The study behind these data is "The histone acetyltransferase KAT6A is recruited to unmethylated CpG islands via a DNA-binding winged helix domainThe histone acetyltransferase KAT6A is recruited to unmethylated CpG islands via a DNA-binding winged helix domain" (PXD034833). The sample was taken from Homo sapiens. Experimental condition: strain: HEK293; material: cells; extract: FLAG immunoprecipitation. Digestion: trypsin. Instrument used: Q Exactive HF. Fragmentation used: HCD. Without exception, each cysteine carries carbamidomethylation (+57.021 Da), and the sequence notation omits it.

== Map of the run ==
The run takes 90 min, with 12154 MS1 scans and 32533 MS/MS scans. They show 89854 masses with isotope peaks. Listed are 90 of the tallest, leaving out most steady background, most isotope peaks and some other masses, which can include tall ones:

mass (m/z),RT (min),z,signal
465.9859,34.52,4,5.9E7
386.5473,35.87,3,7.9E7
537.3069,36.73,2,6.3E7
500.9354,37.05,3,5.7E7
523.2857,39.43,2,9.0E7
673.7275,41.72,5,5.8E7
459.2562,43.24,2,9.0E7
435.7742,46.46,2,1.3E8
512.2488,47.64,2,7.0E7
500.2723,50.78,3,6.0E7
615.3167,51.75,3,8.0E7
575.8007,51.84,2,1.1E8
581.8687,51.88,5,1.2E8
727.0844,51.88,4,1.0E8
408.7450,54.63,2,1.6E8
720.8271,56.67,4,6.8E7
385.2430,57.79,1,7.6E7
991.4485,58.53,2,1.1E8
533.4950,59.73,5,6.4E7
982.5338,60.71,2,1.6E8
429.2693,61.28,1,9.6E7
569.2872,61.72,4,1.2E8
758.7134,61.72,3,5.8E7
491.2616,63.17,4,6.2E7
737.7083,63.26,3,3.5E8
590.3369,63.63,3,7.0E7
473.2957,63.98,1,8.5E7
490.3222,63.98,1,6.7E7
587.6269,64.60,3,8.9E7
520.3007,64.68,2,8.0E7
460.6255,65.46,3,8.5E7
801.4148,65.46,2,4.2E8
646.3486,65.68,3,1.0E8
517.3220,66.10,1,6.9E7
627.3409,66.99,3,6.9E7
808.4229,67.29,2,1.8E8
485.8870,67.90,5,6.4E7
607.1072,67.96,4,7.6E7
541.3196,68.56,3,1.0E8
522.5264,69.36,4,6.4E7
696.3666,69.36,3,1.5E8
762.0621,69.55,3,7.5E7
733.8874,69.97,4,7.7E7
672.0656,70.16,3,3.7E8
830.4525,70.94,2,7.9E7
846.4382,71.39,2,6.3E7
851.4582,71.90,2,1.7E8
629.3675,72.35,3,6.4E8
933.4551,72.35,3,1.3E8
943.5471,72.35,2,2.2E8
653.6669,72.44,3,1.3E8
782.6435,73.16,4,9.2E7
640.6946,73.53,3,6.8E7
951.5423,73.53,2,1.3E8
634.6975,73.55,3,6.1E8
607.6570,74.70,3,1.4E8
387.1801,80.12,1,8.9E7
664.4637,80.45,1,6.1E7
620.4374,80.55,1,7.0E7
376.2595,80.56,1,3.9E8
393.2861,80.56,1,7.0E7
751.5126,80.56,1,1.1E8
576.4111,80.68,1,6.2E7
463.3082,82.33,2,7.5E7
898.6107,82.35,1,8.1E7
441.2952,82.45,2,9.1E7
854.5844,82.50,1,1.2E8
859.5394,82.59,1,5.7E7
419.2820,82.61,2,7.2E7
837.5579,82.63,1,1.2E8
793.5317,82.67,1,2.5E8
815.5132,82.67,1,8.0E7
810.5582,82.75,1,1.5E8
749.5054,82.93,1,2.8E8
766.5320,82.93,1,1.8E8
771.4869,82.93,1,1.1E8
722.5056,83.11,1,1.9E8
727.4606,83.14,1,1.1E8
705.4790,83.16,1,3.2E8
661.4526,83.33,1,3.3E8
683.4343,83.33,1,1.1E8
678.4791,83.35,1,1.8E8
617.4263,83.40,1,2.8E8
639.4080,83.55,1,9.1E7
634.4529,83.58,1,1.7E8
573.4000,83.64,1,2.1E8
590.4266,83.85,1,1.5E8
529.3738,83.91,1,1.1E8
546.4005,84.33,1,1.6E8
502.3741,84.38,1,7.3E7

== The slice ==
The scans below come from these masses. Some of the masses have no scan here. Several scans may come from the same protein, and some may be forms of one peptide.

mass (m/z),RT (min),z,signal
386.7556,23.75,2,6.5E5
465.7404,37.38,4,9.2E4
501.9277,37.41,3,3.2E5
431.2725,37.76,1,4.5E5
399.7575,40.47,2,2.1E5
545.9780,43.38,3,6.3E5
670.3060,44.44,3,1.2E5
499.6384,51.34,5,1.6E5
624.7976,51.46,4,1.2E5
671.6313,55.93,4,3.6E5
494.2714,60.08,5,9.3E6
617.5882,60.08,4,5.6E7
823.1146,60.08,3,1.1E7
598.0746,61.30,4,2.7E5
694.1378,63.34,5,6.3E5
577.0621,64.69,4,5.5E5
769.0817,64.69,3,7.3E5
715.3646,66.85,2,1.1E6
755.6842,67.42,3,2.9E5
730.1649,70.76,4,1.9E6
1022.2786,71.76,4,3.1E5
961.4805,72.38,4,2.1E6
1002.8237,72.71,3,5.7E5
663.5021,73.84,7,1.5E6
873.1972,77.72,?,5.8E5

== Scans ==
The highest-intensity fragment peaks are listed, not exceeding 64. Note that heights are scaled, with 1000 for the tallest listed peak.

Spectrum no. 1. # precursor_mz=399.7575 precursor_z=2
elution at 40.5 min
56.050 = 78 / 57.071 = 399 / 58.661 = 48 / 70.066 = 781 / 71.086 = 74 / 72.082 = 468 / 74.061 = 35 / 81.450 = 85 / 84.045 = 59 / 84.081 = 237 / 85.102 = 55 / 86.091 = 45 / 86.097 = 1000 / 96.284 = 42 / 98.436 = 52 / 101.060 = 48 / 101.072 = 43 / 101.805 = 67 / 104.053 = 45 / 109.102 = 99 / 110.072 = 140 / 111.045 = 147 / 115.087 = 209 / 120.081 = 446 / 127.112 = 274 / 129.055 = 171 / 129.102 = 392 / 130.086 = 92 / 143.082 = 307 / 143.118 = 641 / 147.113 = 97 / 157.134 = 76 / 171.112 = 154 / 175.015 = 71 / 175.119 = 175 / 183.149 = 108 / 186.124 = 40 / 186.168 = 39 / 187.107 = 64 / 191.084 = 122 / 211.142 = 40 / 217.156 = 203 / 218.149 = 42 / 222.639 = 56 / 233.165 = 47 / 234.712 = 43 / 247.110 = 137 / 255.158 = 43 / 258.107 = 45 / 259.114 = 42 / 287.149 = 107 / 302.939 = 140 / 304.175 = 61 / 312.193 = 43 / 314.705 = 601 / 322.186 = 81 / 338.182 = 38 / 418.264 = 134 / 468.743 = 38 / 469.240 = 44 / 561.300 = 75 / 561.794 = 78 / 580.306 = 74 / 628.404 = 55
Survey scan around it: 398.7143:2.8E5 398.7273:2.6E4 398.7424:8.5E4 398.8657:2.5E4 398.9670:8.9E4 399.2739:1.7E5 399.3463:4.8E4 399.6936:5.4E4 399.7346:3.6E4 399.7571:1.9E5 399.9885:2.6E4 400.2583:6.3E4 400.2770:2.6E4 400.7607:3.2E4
Candidate: AVPLTVAK (confidence 0.35) or none of these (confidence 0.65)
Source protein: Target of EGR1 protein 1 (TOE1, Q96GM8), if the peptide is right
Fragment ions:
m/z 147.113: y_1
m/z 218.149: y_2
m/z 418.264: y_4
m/z 628.404: y_6
m/z 314.705: y_6^2
m/z 171.112: b_2
m/z 129.102: y_1-H2O
m/z 130.086: y_1-NH3
m/z 143.118: a_2
m/z 183.149: int(PL-CO)
m/z 211.142: int(PL)
m/z 312.193: int(PLT)
m/z 70.066: imm. P
m/z 72.082: imm. V
m/z 74.061: imm. T
m/z 84.081: imm. K-NH3
m/z 86.097: imm. L/I

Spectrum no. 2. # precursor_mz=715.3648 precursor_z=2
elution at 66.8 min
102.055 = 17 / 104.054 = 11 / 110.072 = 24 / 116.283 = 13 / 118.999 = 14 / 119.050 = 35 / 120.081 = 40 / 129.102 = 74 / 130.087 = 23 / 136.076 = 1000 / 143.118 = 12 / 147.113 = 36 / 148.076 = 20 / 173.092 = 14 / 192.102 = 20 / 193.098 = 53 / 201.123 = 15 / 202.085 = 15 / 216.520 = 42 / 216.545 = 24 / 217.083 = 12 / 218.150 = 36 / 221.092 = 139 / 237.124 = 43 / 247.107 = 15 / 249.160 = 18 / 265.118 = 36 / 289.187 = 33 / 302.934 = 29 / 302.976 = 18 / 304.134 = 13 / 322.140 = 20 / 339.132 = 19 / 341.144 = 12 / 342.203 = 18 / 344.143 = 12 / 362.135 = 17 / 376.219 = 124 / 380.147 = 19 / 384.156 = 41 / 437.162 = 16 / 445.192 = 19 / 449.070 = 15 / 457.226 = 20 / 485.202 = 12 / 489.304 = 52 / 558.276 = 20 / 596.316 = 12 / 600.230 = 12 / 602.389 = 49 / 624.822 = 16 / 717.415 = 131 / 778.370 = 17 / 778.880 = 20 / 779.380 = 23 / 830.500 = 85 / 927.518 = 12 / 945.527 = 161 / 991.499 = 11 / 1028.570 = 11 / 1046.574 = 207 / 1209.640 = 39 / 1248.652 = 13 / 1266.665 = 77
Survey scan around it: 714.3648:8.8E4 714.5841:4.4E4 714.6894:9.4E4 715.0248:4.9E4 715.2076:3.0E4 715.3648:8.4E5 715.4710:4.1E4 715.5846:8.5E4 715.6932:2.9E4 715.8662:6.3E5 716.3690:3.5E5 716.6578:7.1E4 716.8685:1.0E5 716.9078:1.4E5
Candidate: YGYTDIDLLSAAK (confidence 0.99)
Source protein: TGF-beta-activated kinase 1 and MAP3K7-binding protein 1 (TAB1, Q15750)
Fragment ions:
m/z 147.113: y_1
m/z 218.150: y_2
m/z 289.187: y_3
m/z 376.219: y_4
m/z 489.304: y_5
m/z 602.389: y_6
m/z 717.415: y_7
m/z 830.500: y_8
m/z 945.527: y_9
m/z 1046.574: y_10
m/z 1209.640: y_11
m/z 1266.665: y_12
m/z 221.092: b_2
m/z 384.156: b_3
m/z 485.202: b_4
m/z 600.230: b_5
m/z 129.102: y_1-H2O
m/z 130.087: y_1-NH3
m/z 201.123: y_2-NH3
m/z 927.518: y_9-H2O
m/z 1028.570: y_10-H2O
m/z 596.316: y_11-H2O^2
m/z 1248.652: y_12-H2O
m/z 624.822: y_12-H2O^2
m/z 193.098: a_2
m/z 217.083: int(TD)
m/z 237.124: int(YT-CO)
m/z 247.107: int(YT-H2O)
m/z 265.118: int(YT)
m/z 322.140: int(GYT)
m/z 342.203: int(IDL)
m/z 344.143: int(DID)
m/z 362.135: int(YTD-H2O)
m/z 380.147: int(YTD)
m/z 445.192: int(TDID)
m/z 136.076: imm. Y

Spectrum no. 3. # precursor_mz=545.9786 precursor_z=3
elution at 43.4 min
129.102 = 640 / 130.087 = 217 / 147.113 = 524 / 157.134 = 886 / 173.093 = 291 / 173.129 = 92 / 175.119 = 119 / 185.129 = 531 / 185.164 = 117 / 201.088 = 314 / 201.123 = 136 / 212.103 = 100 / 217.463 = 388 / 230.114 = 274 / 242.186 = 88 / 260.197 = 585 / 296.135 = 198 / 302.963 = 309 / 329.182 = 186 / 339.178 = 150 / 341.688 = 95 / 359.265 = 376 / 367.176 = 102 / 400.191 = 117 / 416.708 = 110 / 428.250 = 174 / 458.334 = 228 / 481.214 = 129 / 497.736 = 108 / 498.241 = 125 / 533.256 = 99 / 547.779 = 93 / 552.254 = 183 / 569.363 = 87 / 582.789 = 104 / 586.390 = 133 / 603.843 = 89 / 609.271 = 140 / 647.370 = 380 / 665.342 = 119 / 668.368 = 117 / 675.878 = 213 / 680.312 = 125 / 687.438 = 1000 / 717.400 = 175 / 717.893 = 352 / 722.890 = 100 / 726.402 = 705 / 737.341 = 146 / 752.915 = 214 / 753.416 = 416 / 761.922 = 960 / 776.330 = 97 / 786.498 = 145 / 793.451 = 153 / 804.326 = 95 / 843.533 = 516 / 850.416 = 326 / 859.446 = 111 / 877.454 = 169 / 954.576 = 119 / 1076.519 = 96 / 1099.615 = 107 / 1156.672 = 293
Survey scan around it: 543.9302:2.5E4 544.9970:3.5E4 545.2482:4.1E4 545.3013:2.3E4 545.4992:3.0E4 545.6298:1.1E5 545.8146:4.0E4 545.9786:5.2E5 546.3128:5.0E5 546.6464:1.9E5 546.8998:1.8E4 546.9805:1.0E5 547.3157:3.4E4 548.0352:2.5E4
Candidate: IATGHGQQGVTQVVLK (confidence 0.99)
Source protein: Host cell factor 1 (HCFC1, P51610)
Fragment ions:
m/z 147.113: y_1
m/z 260.197: y_2
m/z 359.265: y_3
m/z 458.334: y_4
m/z 586.390: y_5
m/z 687.438: y_6
m/z 843.533: y_8
m/z 1156.672: y_11
m/z 647.370: y_12^2
m/z 675.878: y_13^2
m/z 726.402: y_14^2
m/z 761.922: y_15^2
m/z 185.129: b_2
m/z 665.342: b_7
m/z 850.416: b_9
m/z 129.102: y_1-H2O
m/z 130.087: y_1-NH3
m/z 242.186: y_2-H2O
m/z 569.363: y_5-NH3
m/z 717.400: y_14-H2O^2
m/z 717.893: y_14-NH3^2
m/z 752.915: y_15-H2O^2
m/z 753.416: y_15-NH3^2
m/z 416.708: b_9-H2O^2
m/z 157.134: a_2
m/z 173.093: int(AT)
m/z 173.129: int(VT-CO)
m/z 201.123: int(VT)
m/z 212.103: int(TQ-H2O)
m/z 230.114: int(TQ)
m/z 296.135: int(TGH)
m/z 329.182: int(VTQ)
m/z 367.176: int(ATGH)
m/z 428.250: int(VTQV)

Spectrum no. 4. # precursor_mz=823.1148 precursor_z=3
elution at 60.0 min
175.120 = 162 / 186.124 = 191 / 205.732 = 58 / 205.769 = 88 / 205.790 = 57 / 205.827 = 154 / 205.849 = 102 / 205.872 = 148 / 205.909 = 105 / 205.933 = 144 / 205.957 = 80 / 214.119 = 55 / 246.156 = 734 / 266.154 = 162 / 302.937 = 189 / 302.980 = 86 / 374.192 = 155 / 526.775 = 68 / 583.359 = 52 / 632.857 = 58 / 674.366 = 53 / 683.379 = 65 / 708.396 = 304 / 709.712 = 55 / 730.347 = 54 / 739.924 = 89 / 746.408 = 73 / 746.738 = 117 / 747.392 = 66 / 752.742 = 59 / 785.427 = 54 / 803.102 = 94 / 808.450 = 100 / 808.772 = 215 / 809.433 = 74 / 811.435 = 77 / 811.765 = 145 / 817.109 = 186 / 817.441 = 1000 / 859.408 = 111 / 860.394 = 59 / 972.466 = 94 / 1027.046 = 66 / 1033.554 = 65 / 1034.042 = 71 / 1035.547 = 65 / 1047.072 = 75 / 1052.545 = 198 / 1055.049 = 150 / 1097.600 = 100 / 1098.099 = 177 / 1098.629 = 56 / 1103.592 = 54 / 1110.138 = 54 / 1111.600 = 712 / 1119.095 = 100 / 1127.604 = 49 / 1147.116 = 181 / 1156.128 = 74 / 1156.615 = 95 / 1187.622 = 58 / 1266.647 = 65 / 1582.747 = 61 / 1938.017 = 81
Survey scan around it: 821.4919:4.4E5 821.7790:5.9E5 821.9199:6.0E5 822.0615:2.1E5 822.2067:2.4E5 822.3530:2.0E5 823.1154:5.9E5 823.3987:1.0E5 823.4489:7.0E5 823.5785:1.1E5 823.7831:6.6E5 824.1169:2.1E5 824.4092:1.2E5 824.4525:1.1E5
Candidate: NVKGPVREGDVLTLLESEREAR (confidence 0.90)
Source protein: Small ribosomal subunit protein eS28 (RPS28, P62857)
Fragment ions:
m/z 175.120: y_1
m/z 246.156: y_2
m/z 266.154: y_4^2
m/z 374.192: y_6^2
m/z 708.396: y_12^2
m/z 1127.604: y_20^2
m/z 214.119: b_2
m/z 1052.545: b_10
m/z 526.775: b_10^2
m/z 632.857: b_12^2
m/z 683.379: b_13^2
m/z 739.924: b_14^2
m/z 1047.072: b_19^2
m/z 1111.600: b_20^2
m/z 1147.116: b_21^2
m/z 730.347: y_6-NH3
m/z 972.466: y_8-NH3
m/z 1055.049: y_19-NH3^2
m/z 1119.095: y_20-NH3^2
m/z 674.366: b_13-H2O^2
m/z 186.124: a_2
m/z 817.109: prec-H2O^3
m/z 817.441: prec-NH3^3

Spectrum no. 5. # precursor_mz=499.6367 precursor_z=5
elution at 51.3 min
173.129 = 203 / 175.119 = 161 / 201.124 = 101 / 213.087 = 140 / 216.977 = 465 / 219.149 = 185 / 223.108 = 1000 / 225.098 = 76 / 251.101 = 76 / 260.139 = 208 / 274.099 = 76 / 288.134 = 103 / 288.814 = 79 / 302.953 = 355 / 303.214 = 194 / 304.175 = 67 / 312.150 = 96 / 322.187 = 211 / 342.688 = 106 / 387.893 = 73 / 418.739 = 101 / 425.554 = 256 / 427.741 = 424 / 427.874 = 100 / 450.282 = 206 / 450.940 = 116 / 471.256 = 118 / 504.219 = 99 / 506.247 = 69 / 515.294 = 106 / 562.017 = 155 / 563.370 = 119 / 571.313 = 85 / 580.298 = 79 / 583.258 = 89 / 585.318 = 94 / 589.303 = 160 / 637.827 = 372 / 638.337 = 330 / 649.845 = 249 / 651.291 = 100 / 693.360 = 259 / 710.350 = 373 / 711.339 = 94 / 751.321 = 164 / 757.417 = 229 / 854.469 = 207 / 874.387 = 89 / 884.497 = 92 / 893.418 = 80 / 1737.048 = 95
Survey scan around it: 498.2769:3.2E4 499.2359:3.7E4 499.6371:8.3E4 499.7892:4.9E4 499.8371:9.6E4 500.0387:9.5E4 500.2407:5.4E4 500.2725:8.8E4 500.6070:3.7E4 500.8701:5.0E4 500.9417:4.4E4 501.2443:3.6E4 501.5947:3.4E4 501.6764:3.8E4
Candidate: SYSADGKGTESHPPEDSWLKFR (confidence 0.90)
Source protein: TGF-beta-activated kinase 1 and MAP3K7-binding protein 1 (TAB1, Q15750)
Fragment ions:
m/z 175.119: y_1
m/z 322.187: y_2
m/z 450.282: y_3
m/z 563.370: y_4
m/z 418.739: y_6^2
m/z 589.303: y_9^2
m/z 637.827: y_10^2
m/z 425.554: y_10^3
m/z 893.418: y_15^2
m/z 251.101: b_2
m/z 304.175: y_2-H2O
m/z 580.298: y_9-H2O^2
m/z 223.108: a_2
m/z 515.294: int(SWLK)

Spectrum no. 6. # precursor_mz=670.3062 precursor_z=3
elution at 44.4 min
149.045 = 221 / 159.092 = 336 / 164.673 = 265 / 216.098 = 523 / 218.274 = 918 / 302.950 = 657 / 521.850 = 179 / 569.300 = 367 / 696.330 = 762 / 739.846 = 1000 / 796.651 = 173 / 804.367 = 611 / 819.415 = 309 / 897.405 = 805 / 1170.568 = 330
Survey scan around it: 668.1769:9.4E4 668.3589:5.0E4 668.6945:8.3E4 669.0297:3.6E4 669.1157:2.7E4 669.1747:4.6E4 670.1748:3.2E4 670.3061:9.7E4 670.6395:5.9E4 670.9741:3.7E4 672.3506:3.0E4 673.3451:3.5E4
Candidate: SQWESPSPTPSYRDSER (confidence 0.90)
Source protein: Pre-mRNA-splicing factor ATP-dependent RNA helicase PRP16 (DHX38, Q92620)
Fragment ions:
m/z 696.330: y_12^2
m/z 739.846: y_13^2
m/z 804.367: y_14^2
m/z 897.405: y_15^2
m/z 216.098: b_2
m/z 159.092: imm. W

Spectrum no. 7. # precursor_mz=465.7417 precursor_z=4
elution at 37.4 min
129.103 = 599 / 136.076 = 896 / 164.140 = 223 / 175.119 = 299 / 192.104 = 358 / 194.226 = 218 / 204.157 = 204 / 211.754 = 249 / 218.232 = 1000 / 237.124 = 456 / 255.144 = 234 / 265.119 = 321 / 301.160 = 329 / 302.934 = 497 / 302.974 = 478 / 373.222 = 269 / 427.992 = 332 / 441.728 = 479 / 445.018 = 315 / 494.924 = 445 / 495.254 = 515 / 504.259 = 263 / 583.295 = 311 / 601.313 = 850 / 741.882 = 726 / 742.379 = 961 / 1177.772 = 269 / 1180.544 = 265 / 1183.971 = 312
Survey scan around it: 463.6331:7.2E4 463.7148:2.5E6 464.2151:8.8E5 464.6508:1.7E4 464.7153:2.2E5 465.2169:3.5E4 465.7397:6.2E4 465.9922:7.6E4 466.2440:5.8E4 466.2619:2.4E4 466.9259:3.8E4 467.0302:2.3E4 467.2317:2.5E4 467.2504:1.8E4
Candidate: IYTPGRKEQGEPMTPR (confidence 0.90)
Source protein: Pre-mRNA-splicing factor ATP-dependent RNA helicase PRP16 (DHX38, Q92620)
Fragment ions:
m/z 175.119: y_1
m/z 373.222: y_3
m/z 504.259: y_4
m/z 601.313: y_5
m/z 301.160: y_5^2
m/z 741.882: y_13^2
m/z 494.924: y_13^3
m/z 255.144: y_2-NH3
m/z 583.295: y_5-H2O
m/z 136.076: imm. Y
m/z 495.254: y_13^3 13C
m/z 742.379: y_13^2 13C

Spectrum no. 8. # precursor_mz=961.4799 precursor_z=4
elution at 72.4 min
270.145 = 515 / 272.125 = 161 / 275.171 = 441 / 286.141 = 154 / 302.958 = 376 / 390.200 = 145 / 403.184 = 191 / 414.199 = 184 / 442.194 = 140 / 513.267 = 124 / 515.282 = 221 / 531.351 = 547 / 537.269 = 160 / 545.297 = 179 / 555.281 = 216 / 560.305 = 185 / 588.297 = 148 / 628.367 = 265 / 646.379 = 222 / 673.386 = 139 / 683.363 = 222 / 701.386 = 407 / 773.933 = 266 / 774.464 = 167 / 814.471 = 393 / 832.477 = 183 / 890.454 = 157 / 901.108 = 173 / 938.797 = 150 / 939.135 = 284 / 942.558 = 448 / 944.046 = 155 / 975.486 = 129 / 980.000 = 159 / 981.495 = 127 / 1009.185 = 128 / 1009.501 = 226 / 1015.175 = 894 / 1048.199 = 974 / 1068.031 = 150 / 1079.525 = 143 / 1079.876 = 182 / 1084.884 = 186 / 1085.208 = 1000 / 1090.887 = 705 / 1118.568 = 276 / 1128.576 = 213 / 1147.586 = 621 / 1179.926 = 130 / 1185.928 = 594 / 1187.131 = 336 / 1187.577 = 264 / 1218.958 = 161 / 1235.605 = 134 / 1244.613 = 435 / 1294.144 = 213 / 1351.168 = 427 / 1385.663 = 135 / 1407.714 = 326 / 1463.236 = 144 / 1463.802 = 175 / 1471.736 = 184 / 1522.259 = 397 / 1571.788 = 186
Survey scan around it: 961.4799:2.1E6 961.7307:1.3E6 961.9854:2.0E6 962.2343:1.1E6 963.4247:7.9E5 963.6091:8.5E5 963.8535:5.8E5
Candidate: STVDGLQVTQLNVDHTTENEDELFRLSQLGLDAGK (confidence 0.99)
Source protein: TGF-beta-activated kinase 1 and MAP3K7-binding protein 1 (TAB1, Q15750)
Fragment ions:
m/z 275.171: y_3
m/z 390.200: y_4
m/z 560.305: y_6
m/z 673.386: y_7
m/z 773.933: y_14^2
m/z 1068.031: y_19^2
m/z 1118.568: y_20^2
m/z 1244.613: y_22^2
m/z 1294.144: y_23^2
m/z 1351.168: y_24^2
m/z 901.108: y_24^3
m/z 1407.714: y_25^2
m/z 938.797: y_25^3
m/z 1471.736: y_26^2
m/z 981.495: y_26^3
m/z 1522.259: y_27^2
m/z 1015.175: y_27^3
m/z 1571.788: y_28^2
m/z 1048.199: y_28^3
m/z 1090.887: y_29^3
m/z 1128.576: y_30^3
m/z 1147.586: y_31^3
m/z 1185.928: y_32^3
m/z 1218.958: y_33^3
m/z 403.184: b_4
m/z 1235.605: y_22-H2O^2
m/z 1463.236: y_26-NH3^2
m/z 270.145: b_3-H2O
m/z 442.194: b_5-H2O
m/z 555.281: b_6-H2O
m/z 272.125: int(VDG)
m/z 286.141: int(DGL)
m/z 414.199: int(DGLQ)
m/z 939.135: y_25^3 13C

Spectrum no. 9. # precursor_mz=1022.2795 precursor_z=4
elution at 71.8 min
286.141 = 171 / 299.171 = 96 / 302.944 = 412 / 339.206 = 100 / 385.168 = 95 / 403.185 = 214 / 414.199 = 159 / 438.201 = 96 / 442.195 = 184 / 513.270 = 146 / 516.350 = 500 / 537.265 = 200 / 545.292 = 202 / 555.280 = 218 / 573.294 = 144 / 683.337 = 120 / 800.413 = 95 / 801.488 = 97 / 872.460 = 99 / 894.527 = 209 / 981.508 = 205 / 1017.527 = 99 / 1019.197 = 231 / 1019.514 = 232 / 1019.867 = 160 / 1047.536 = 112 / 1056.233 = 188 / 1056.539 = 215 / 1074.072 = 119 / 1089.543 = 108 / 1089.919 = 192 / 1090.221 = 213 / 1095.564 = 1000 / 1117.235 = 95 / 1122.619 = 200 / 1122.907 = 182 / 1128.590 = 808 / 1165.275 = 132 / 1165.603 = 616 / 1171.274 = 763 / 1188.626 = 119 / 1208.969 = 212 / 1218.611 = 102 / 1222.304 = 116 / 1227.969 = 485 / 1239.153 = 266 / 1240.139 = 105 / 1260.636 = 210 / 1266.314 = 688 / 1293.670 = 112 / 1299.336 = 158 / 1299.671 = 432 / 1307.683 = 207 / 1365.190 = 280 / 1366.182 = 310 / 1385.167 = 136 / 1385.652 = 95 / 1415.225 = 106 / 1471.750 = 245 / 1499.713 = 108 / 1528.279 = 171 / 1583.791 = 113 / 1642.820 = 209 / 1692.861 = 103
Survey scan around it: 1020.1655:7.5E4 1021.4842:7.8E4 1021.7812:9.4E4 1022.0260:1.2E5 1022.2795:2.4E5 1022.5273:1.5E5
Candidate: STVDGLQVTQLNVDHTTENEDELFRLSQLGLDAGKIK selected as M+2 (confidence 0.90)
Source protein: TGF-beta-activated kinase 1 and MAP3K7-binding protein 1 (TAB1, Q15750)
Fragment ions:
m/z 516.350: y_5
m/z 801.488: y_8
m/z 894.527: y_16^2
m/z 1188.626: y_21^2
m/z 1239.153: y_22^2
m/z 1307.683: y_23^2
m/z 1365.190: y_24^2
m/z 1471.750: y_26^2
m/z 981.508: y_26^3
m/z 1528.279: y_27^2
m/z 1019.197: y_27^3
m/z 1642.820: y_29^2
m/z 1095.564: y_29^3
m/z 1128.590: y_30^3
m/z 1171.274: y_31^3
m/z 1208.969: y_32^3
m/z 1227.969: y_33^3
m/z 1266.314: y_34^3
m/z 1299.336: y_35^3
m/z 403.185: b_4
m/z 573.294: b_6
m/z 800.413: b_8
m/z 1583.791: y_28-NH3^2
m/z 385.168: b_4-H2O
m/z 442.195: b_5-H2O
m/z 555.280: b_6-H2O
m/z 683.337: b_7-H2O
m/z 545.292: a_6
m/z 1017.527: prec-NH3^4
m/z 286.141: int(DGL)
m/z 299.171: int(GLQ)
m/z 414.199: int(DGLQ)
m/z 1299.671: y_35^3 13C

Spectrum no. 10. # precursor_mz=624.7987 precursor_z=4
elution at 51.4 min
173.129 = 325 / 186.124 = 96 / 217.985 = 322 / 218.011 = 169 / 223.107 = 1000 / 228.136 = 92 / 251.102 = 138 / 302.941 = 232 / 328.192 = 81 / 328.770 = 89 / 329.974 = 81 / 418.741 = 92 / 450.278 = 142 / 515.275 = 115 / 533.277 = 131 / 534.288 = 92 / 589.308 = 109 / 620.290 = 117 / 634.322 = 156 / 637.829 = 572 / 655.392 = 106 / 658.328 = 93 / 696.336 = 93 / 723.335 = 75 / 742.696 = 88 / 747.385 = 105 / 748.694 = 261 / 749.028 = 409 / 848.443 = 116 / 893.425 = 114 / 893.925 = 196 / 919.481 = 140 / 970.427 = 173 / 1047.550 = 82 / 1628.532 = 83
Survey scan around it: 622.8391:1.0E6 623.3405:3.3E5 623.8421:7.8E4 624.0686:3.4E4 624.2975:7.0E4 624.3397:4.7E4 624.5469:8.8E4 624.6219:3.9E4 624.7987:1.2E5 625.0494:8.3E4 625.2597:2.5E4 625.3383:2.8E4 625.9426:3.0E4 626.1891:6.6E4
Candidate: SYSADGKGTESHPPEDSWLKFR selected as M+2 (confidence 0.90)
Source protein: TGF-beta-activated kinase 1 and MAP3K7-binding protein 1 (TAB1, Q15750)
Fragment ions:
m/z 450.278: y_3
m/z 418.741: y_6^2
m/z 589.308: y_9^2
m/z 637.829: y_10^2
m/z 893.425: y_15^2
m/z 748.694: y_20^3
m/z 251.102: b_2
m/z 223.107: a_2
m/z 749.028: y_20^3 13C
m/z 893.925: y_15^2 13C

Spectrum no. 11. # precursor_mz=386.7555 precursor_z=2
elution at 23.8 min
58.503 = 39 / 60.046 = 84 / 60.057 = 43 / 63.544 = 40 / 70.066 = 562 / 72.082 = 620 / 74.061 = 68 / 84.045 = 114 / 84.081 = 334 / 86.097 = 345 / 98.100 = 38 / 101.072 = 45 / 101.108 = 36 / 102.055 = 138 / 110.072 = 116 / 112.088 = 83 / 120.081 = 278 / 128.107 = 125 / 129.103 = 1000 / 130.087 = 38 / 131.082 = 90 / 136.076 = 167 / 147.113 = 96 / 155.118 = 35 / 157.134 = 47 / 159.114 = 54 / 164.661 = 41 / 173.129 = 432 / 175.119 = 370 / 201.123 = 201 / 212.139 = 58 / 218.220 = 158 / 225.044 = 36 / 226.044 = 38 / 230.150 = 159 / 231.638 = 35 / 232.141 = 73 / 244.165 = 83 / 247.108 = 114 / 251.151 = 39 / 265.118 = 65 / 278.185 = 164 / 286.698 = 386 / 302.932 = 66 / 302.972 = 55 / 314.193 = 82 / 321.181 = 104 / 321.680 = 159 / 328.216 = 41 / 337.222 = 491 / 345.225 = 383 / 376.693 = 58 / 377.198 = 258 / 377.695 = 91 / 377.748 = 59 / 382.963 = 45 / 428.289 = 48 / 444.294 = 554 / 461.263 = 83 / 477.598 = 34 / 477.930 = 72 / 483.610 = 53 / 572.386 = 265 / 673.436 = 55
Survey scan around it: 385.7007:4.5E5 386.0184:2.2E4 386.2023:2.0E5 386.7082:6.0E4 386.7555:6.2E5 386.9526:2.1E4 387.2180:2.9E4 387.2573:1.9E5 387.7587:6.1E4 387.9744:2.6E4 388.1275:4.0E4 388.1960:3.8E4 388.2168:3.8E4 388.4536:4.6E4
Candidate: VTKVLGR (confidence 0.99)
Source protein: Small ribosomal subunit protein eS28 (RPS28, P62857)
Fragment ions:
m/z 175.119: y_1
m/z 232.141: y_2
m/z 345.225: y_3
m/z 444.294: y_4
m/z 572.386: y_5
m/z 286.698: y_5^2
m/z 673.436: y_6
m/z 337.222: y_6^2
m/z 201.123: b_2
m/z 428.289: b_4
m/z 278.185: y_5-NH3^2
m/z 328.216: y_6-H2O^2
m/z 173.129: a_2
m/z 377.748: prec-H2O^2
m/z 212.139: int(TK-H2O)
m/z 230.150: int(TK)
m/z 72.082: imm. V
m/z 74.061: imm. T
m/z 84.081: imm. K-NH3
m/z 86.097: imm. L/I
m/z 101.108: imm. K
m/z 112.088: imm. R-NH3

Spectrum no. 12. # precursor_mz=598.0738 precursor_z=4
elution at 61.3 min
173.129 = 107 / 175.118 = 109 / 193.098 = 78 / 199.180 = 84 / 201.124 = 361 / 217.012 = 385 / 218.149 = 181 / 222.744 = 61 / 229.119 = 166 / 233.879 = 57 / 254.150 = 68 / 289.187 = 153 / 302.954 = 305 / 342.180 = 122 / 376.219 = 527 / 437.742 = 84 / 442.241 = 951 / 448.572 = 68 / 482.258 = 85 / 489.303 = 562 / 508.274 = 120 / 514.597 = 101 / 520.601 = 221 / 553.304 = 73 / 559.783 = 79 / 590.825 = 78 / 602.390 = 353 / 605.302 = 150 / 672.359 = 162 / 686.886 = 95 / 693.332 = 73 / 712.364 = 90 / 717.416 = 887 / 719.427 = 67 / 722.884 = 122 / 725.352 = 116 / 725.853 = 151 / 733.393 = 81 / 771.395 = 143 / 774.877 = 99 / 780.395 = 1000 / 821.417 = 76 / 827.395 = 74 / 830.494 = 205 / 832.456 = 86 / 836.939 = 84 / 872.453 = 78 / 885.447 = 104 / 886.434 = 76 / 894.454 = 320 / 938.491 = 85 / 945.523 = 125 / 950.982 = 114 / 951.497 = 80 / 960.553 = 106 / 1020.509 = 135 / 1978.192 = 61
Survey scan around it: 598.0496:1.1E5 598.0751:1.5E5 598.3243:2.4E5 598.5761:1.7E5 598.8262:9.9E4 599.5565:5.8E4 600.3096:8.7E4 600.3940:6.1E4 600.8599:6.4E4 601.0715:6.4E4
Compared with scan 2, this peptide measures about 959.55 Da heavier. The peaks in common include scan 2's y_2, y_3, y_4, y_5, y_6, y_7, y_8 and y_9.
Candidate: RIGDYKVKYGYTDIDLLSAAK (confidence 0.99)
Source protein: TGF-beta-activated kinase 1 and MAP3K7-binding protein 1 (TAB1, Q15750)
Fragment ions:
m/z 218.149: y_2
m/z 289.187: y_3
m/z 376.219: y_4
m/z 489.303: y_5
m/z 602.390: y_6
m/z 717.416: y_7
m/z 830.494: y_8
m/z 945.523: y_9
m/z 442.241: b_4
m/z 605.302: b_5
m/z 733.393: b_6
m/z 832.456: b_7
m/z 960.553: b_8
m/z 590.825: b_10^2
m/z 672.359: b_11^2
m/z 448.572: b_11^3
m/z 722.884: b_12^2
m/z 482.258: b_12^3
m/z 780.395: b_13^2
m/z 520.601: b_13^3
m/z 836.939: b_14^2
m/z 894.454: b_15^2
m/z 950.982: b_16^2
m/z 201.124: y_2-NH3
m/z 553.304: b_9-H2O^2
m/z 771.395: b_13-H2O^2
m/z 885.447: b_15-H2O^2
m/z 229.119: int(DI)

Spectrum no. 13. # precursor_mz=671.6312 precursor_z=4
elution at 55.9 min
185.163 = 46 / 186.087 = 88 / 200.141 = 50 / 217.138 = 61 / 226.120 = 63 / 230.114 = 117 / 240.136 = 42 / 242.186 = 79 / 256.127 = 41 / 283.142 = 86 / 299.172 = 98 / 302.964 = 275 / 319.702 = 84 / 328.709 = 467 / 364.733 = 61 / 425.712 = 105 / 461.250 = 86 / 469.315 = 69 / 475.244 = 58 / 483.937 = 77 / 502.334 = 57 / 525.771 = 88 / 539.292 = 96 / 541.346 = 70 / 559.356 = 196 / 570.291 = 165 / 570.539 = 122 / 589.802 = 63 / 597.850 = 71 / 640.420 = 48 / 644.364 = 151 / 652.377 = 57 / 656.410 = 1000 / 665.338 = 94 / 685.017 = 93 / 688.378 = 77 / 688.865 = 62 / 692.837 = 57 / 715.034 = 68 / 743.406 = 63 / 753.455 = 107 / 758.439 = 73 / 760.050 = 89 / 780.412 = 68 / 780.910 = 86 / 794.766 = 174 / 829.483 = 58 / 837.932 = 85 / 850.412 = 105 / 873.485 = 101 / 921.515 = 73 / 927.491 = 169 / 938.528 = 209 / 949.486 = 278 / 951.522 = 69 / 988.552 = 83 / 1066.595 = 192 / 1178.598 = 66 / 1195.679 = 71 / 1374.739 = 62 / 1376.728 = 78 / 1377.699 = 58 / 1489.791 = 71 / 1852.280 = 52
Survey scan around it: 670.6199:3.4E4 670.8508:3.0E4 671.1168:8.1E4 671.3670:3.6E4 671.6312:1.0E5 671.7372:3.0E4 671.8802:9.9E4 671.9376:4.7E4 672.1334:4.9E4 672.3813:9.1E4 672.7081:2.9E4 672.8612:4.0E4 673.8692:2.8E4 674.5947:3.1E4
Candidate: IATGHGQQGVTQVVLKGAPGQPGTILR (confidence 0.90)
Source protein: Host cell factor 1 (HCFC1, P51610)
Fragment ions:
m/z 502.334: y_4
m/z 559.356: y_5
m/z 656.410: y_6
m/z 328.709: y_6^2
m/z 938.528: y_9
m/z 1066.595: y_11
m/z 597.850: y_12^2
m/z 753.455: y_15^2
m/z 665.338: b_7
m/z 850.412: b_9
m/z 425.712: b_9^2
m/z 949.486: b_10
m/z 475.244: b_10^2
m/z 525.771: b_11^2
m/z 1178.598: b_12
m/z 589.802: b_12^2
m/z 1376.728: b_14
m/z 688.865: b_14^2
m/z 1489.791: b_15
m/z 873.485: b_18^2
m/z 541.346: y_5-H2O
m/z 319.702: y_6-H2O^2
m/z 921.515: y_9-NH3
m/z 186.087: int(GQ)
m/z 226.120: int(QP)
m/z 230.114: int(TQ)
m/z 242.186: int(LK)
m/z 256.127: int(PGT)
m/z 283.142: int(PGQ)

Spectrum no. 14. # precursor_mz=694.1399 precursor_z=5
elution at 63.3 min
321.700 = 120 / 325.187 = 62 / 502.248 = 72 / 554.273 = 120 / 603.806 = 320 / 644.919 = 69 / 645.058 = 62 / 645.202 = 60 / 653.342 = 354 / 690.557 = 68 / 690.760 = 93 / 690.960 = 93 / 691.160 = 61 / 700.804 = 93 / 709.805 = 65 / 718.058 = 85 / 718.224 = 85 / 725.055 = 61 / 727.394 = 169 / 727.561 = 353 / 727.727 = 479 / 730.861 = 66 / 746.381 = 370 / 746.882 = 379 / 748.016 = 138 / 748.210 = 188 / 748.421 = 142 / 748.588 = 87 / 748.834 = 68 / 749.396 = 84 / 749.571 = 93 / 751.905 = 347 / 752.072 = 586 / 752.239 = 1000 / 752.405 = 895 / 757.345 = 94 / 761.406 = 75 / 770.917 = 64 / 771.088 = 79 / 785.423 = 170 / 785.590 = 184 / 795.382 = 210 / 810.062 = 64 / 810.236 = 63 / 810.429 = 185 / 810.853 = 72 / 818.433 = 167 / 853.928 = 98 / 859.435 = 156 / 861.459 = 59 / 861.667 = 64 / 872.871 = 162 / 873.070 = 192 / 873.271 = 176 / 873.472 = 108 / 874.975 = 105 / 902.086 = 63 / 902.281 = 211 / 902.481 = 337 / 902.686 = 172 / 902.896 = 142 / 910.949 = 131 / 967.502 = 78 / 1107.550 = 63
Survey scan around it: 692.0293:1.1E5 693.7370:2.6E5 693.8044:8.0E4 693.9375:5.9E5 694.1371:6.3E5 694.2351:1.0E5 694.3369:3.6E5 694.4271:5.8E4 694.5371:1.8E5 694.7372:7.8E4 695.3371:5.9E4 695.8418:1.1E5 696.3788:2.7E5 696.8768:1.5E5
Candidate: none found

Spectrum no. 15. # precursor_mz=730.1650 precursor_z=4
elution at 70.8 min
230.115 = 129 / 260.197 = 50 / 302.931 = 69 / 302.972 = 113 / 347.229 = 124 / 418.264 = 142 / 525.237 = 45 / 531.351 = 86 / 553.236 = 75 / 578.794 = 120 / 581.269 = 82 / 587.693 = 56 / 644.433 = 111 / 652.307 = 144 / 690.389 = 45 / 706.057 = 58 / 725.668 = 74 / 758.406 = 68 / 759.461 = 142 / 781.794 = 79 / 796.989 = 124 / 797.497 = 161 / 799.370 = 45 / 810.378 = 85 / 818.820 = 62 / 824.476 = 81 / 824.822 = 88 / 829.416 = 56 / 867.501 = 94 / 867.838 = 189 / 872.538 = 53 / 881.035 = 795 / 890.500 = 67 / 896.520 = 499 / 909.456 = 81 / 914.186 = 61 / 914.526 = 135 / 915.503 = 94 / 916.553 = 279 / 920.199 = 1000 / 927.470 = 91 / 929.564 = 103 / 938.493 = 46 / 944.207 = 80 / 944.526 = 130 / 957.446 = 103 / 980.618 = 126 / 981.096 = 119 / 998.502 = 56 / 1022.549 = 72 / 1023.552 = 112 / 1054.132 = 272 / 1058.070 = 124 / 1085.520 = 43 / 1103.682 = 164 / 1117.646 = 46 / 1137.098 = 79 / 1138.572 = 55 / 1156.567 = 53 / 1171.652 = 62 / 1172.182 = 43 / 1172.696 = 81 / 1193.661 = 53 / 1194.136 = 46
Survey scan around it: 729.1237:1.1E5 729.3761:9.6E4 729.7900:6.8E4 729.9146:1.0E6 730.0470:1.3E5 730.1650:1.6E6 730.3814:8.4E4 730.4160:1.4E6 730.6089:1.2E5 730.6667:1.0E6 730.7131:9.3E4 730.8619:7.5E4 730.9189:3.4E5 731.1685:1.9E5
Candidate: SAASEQHVFKAPAPRPSLLGLDLLASLK selected as M+1 (confidence 0.99)
Source protein: Pre-mRNA-splicing factor ATP-dependent RNA helicase PRP16 (DHX38, Q92620)
Fragment ions:
m/z 260.197: y_2
m/z 347.229: y_3
m/z 418.264: y_4
m/z 531.351: y_5
m/z 644.433: y_6
m/z 759.461: y_7
m/z 872.538: y_8
m/z 929.564: y_9
m/z 796.989: y_15^2
m/z 881.035: y_17^2
m/z 587.693: y_17^3
m/z 916.553: y_18^2
m/z 980.618: y_19^2
m/z 1054.132: y_20^2
m/z 1103.682: y_21^2
m/z 1172.182: y_22^2
m/z 781.794: y_22^3
m/z 824.476: y_23^3
m/z 867.501: y_24^3
m/z 896.520: y_25^3
m/z 920.199: y_26^3
m/z 230.115: b_3
m/z 810.378: b_8
m/z 957.446: b_9
m/z 1085.520: b_10
m/z 1156.567: b_11
m/z 578.794: b_11^2
m/z 1137.098: b_22^2
m/z 758.406: b_22^3
m/z 1193.661: b_23^2
m/z 1138.572: b_11-H2O
m/z 829.416: b_16-NH3^2
m/z 725.668: prec-NH3^4
m/z 797.497: y_15^2 13C
m/z 867.838: y_24^3 13C

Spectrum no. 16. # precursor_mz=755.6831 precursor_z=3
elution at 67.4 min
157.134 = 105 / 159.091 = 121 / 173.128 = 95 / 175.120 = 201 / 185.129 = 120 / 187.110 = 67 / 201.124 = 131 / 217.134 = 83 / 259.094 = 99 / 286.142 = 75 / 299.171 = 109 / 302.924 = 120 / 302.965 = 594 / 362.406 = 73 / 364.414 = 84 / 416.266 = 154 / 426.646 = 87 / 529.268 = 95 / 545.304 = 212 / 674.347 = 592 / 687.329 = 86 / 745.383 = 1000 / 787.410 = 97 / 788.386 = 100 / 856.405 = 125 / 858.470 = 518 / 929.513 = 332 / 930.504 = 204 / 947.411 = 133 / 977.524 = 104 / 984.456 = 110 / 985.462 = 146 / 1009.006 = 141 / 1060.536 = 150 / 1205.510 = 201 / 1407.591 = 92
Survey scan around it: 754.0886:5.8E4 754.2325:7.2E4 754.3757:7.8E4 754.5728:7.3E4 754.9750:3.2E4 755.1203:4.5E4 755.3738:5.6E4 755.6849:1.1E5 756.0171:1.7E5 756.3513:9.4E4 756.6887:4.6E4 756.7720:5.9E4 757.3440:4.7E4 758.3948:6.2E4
Candidate: AKEEASAMEEEMALAEEQLR (confidence 0.99)
Source protein: Pre-mRNA-splicing factor ATP-dependent RNA helicase PRP16 (DHX38, Q92620)
Fragment ions:
m/z 175.120: y_1
m/z 416.266: y_3
m/z 545.304: y_4
m/z 674.347: y_5
m/z 745.383: y_6
m/z 858.470: y_7
m/z 929.513: y_8
m/z 1060.536: y_9
m/z 529.268: b_5
m/z 687.329: b_7
m/z 947.411: b_9
m/z 1205.510: b_11
m/z 1407.591: b_13
m/z 157.134: int(AL-CO)
m/z 185.129: int(AL)
m/z 259.094: int(EE)

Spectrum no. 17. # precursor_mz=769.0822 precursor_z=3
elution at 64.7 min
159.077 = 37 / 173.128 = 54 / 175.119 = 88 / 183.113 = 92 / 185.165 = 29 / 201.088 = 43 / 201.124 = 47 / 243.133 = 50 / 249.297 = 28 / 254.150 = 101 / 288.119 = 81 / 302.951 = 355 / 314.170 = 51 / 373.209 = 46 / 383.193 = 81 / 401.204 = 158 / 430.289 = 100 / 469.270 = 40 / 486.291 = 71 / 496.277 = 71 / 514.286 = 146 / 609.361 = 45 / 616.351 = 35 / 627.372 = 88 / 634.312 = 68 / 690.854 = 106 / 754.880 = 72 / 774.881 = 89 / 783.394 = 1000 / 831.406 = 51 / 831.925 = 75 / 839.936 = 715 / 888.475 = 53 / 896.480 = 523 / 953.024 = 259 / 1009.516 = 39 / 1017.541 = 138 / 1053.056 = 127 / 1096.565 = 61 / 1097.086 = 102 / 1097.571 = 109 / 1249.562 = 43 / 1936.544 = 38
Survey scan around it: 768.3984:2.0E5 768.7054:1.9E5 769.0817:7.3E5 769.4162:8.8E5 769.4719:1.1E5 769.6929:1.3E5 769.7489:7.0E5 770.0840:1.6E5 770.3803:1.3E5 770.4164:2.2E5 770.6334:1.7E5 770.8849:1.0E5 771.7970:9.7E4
Candidate: LSAELLLGQLNAEHAEADVRR (confidence 0.99)
Source protein: TGF-beta-activated kinase 1 and MAP3K7-binding protein 1 (TAB1, Q15750)
Fragment ions:
m/z 175.119: y_1
m/z 430.289: y_3
m/z 616.351: y_5
m/z 634.312: y_11^2
m/z 690.854: y_12^2
m/z 754.880: y_13^2
m/z 783.394: y_14^2
m/z 839.936: y_15^2
m/z 896.480: y_16^2
m/z 953.024: y_17^2
m/z 1017.541: y_18^2
m/z 1053.056: y_19^2
m/z 1096.565: y_20^2
m/z 201.124: b_2
m/z 401.204: b_4
m/z 514.286: b_5
m/z 627.372: b_6
m/z 774.881: y_14-NH3^2
m/z 183.113: b_2-H2O
m/z 254.150: b_3-H2O
m/z 383.193: b_4-H2O
m/z 496.277: b_5-H2O
m/z 609.361: b_6-H2O
m/z 173.128: a_2
m/z 373.209: a_4
m/z 486.291: a_5
m/z 159.077: int(SA)
m/z 201.088: int(AE)
m/z 243.133: int(EL)
m/z 288.119: int(SAE)
m/z 314.170: int(AEL)

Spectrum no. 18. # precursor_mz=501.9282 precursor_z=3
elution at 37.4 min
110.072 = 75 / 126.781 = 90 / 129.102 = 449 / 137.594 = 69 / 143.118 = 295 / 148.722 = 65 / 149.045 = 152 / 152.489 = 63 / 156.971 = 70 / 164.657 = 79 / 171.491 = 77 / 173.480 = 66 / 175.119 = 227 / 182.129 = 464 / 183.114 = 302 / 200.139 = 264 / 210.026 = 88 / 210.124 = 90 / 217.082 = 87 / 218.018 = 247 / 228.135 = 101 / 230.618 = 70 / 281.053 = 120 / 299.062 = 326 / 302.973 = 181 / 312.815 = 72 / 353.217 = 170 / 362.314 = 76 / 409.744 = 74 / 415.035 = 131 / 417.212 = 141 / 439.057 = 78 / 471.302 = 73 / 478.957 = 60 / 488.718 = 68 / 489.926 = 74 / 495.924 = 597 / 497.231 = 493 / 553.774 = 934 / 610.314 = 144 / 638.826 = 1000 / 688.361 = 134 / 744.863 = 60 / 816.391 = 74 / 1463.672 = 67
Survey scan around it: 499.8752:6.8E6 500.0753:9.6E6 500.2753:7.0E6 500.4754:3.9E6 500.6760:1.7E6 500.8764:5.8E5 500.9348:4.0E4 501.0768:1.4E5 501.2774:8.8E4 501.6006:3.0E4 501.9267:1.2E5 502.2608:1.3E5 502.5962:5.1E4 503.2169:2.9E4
Candidate: QVGIICGQESTRR (confidence 0.99)
Source protein: TGF-beta-activated kinase 1 and MAP3K7-binding protein 1 (TAB1, Q15750)
Fragment ions:
m/z 175.119: y_1
m/z 417.212: y_7^2
m/z 497.231: y_8^2
m/z 553.774: y_9^2
m/z 610.314: y_10^2
m/z 638.826: y_11^2
m/z 688.361: y_12^2
m/z 228.135: b_2
m/z 816.391: y_7-NH3
m/z 488.718: y_8-NH3^2
m/z 210.124: b_2-H2O
m/z 200.139: a_2
m/z 495.924: prec-H2O^3
m/z 217.082: int(ES)

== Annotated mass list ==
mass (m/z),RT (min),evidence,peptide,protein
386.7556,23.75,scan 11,VTKVLGR,RPS28
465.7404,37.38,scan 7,IYTPGRKEQGEPMTPR,DHX38
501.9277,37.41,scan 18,QVGIICGQESTRR,TAB1
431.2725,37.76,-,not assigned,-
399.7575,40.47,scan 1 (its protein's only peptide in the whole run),AVPLTVAK (only a guess),"TOE1, if the peptide is right (rests on one peptide)"
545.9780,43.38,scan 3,IATGHGQQGVTQVVLK,HCFC1
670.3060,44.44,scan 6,SQWESPSPTPSYRDSER,DHX38
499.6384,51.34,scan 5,SYSADGKGTESHPPEDSWLKFR,TAB1
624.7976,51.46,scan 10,SYSADGKGTESHPPEDSWLKFR selected as M+2,TAB1
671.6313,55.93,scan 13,IATGHGQQGVTQVVLKGAPGQPGTILR,HCFC1
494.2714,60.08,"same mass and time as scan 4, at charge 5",NVKGPVREGDVLTLLESEREAR,RPS28
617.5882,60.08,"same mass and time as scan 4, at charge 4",NVKGPVREGDVLTLLESEREAR,RPS28
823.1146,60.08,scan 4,NVKGPVREGDVLTLLESEREAR,RPS28
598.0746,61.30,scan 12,RIGDYKVKYGYTDIDLLSAAK,TAB1
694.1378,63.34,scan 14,not assigned,-
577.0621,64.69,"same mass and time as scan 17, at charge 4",LSAELLLGQLNAEHAEADVRR,TAB1
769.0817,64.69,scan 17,LSAELLLGQLNAEHAEADVRR,TAB1
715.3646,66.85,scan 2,YGYTDIDLLSAAK,TAB1
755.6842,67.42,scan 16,AKEEASAMEEEMALAEEQLR,DHX38
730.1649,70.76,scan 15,SAASEQHVFKAPAPRPSLLGLDLLASLK selected as M+1,DHX38
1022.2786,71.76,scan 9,STVDGLQVTQLNVDHTTENEDELFRLSQLGLDAGKIK selected as M+2,TAB1
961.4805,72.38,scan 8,STVDGLQVTQLNVDHTTENEDELFRLSQLGLDAGK,TAB1
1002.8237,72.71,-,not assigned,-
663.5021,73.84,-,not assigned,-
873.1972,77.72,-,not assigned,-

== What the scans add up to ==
- Scans 2, 5, 8, 9, 10, 12, 17 and 18: 7 peptides of TGF-beta-activated kinase 1 and MAP3K7-binding protein 1 (TAB1, Q15750). These scans cover residues 36-57, 84-104 and 193-262 of its 504 residues.
- Scans 3 and 13: 2 peptides of Host cell factor 1 (HCFC1, P51610). These scans cover residues 821-847 of its 2035 residues.
- Scans 4 and 11: 2 peptides of Small ribosomal subunit protein eS28 (RPS28, P62857). These scans cover residues 14-20 and 45-66 of its 69 residues.
- Scans 6, 7, 15 and 16: 4 peptides of Pre-mRNA-splicing factor ATP-dependent RNA helicase PRP16 (DHX38, Q92620). These scans cover residues 31-58, 228-244, 1165-1184 and 1204-1219 of its 1227 residues.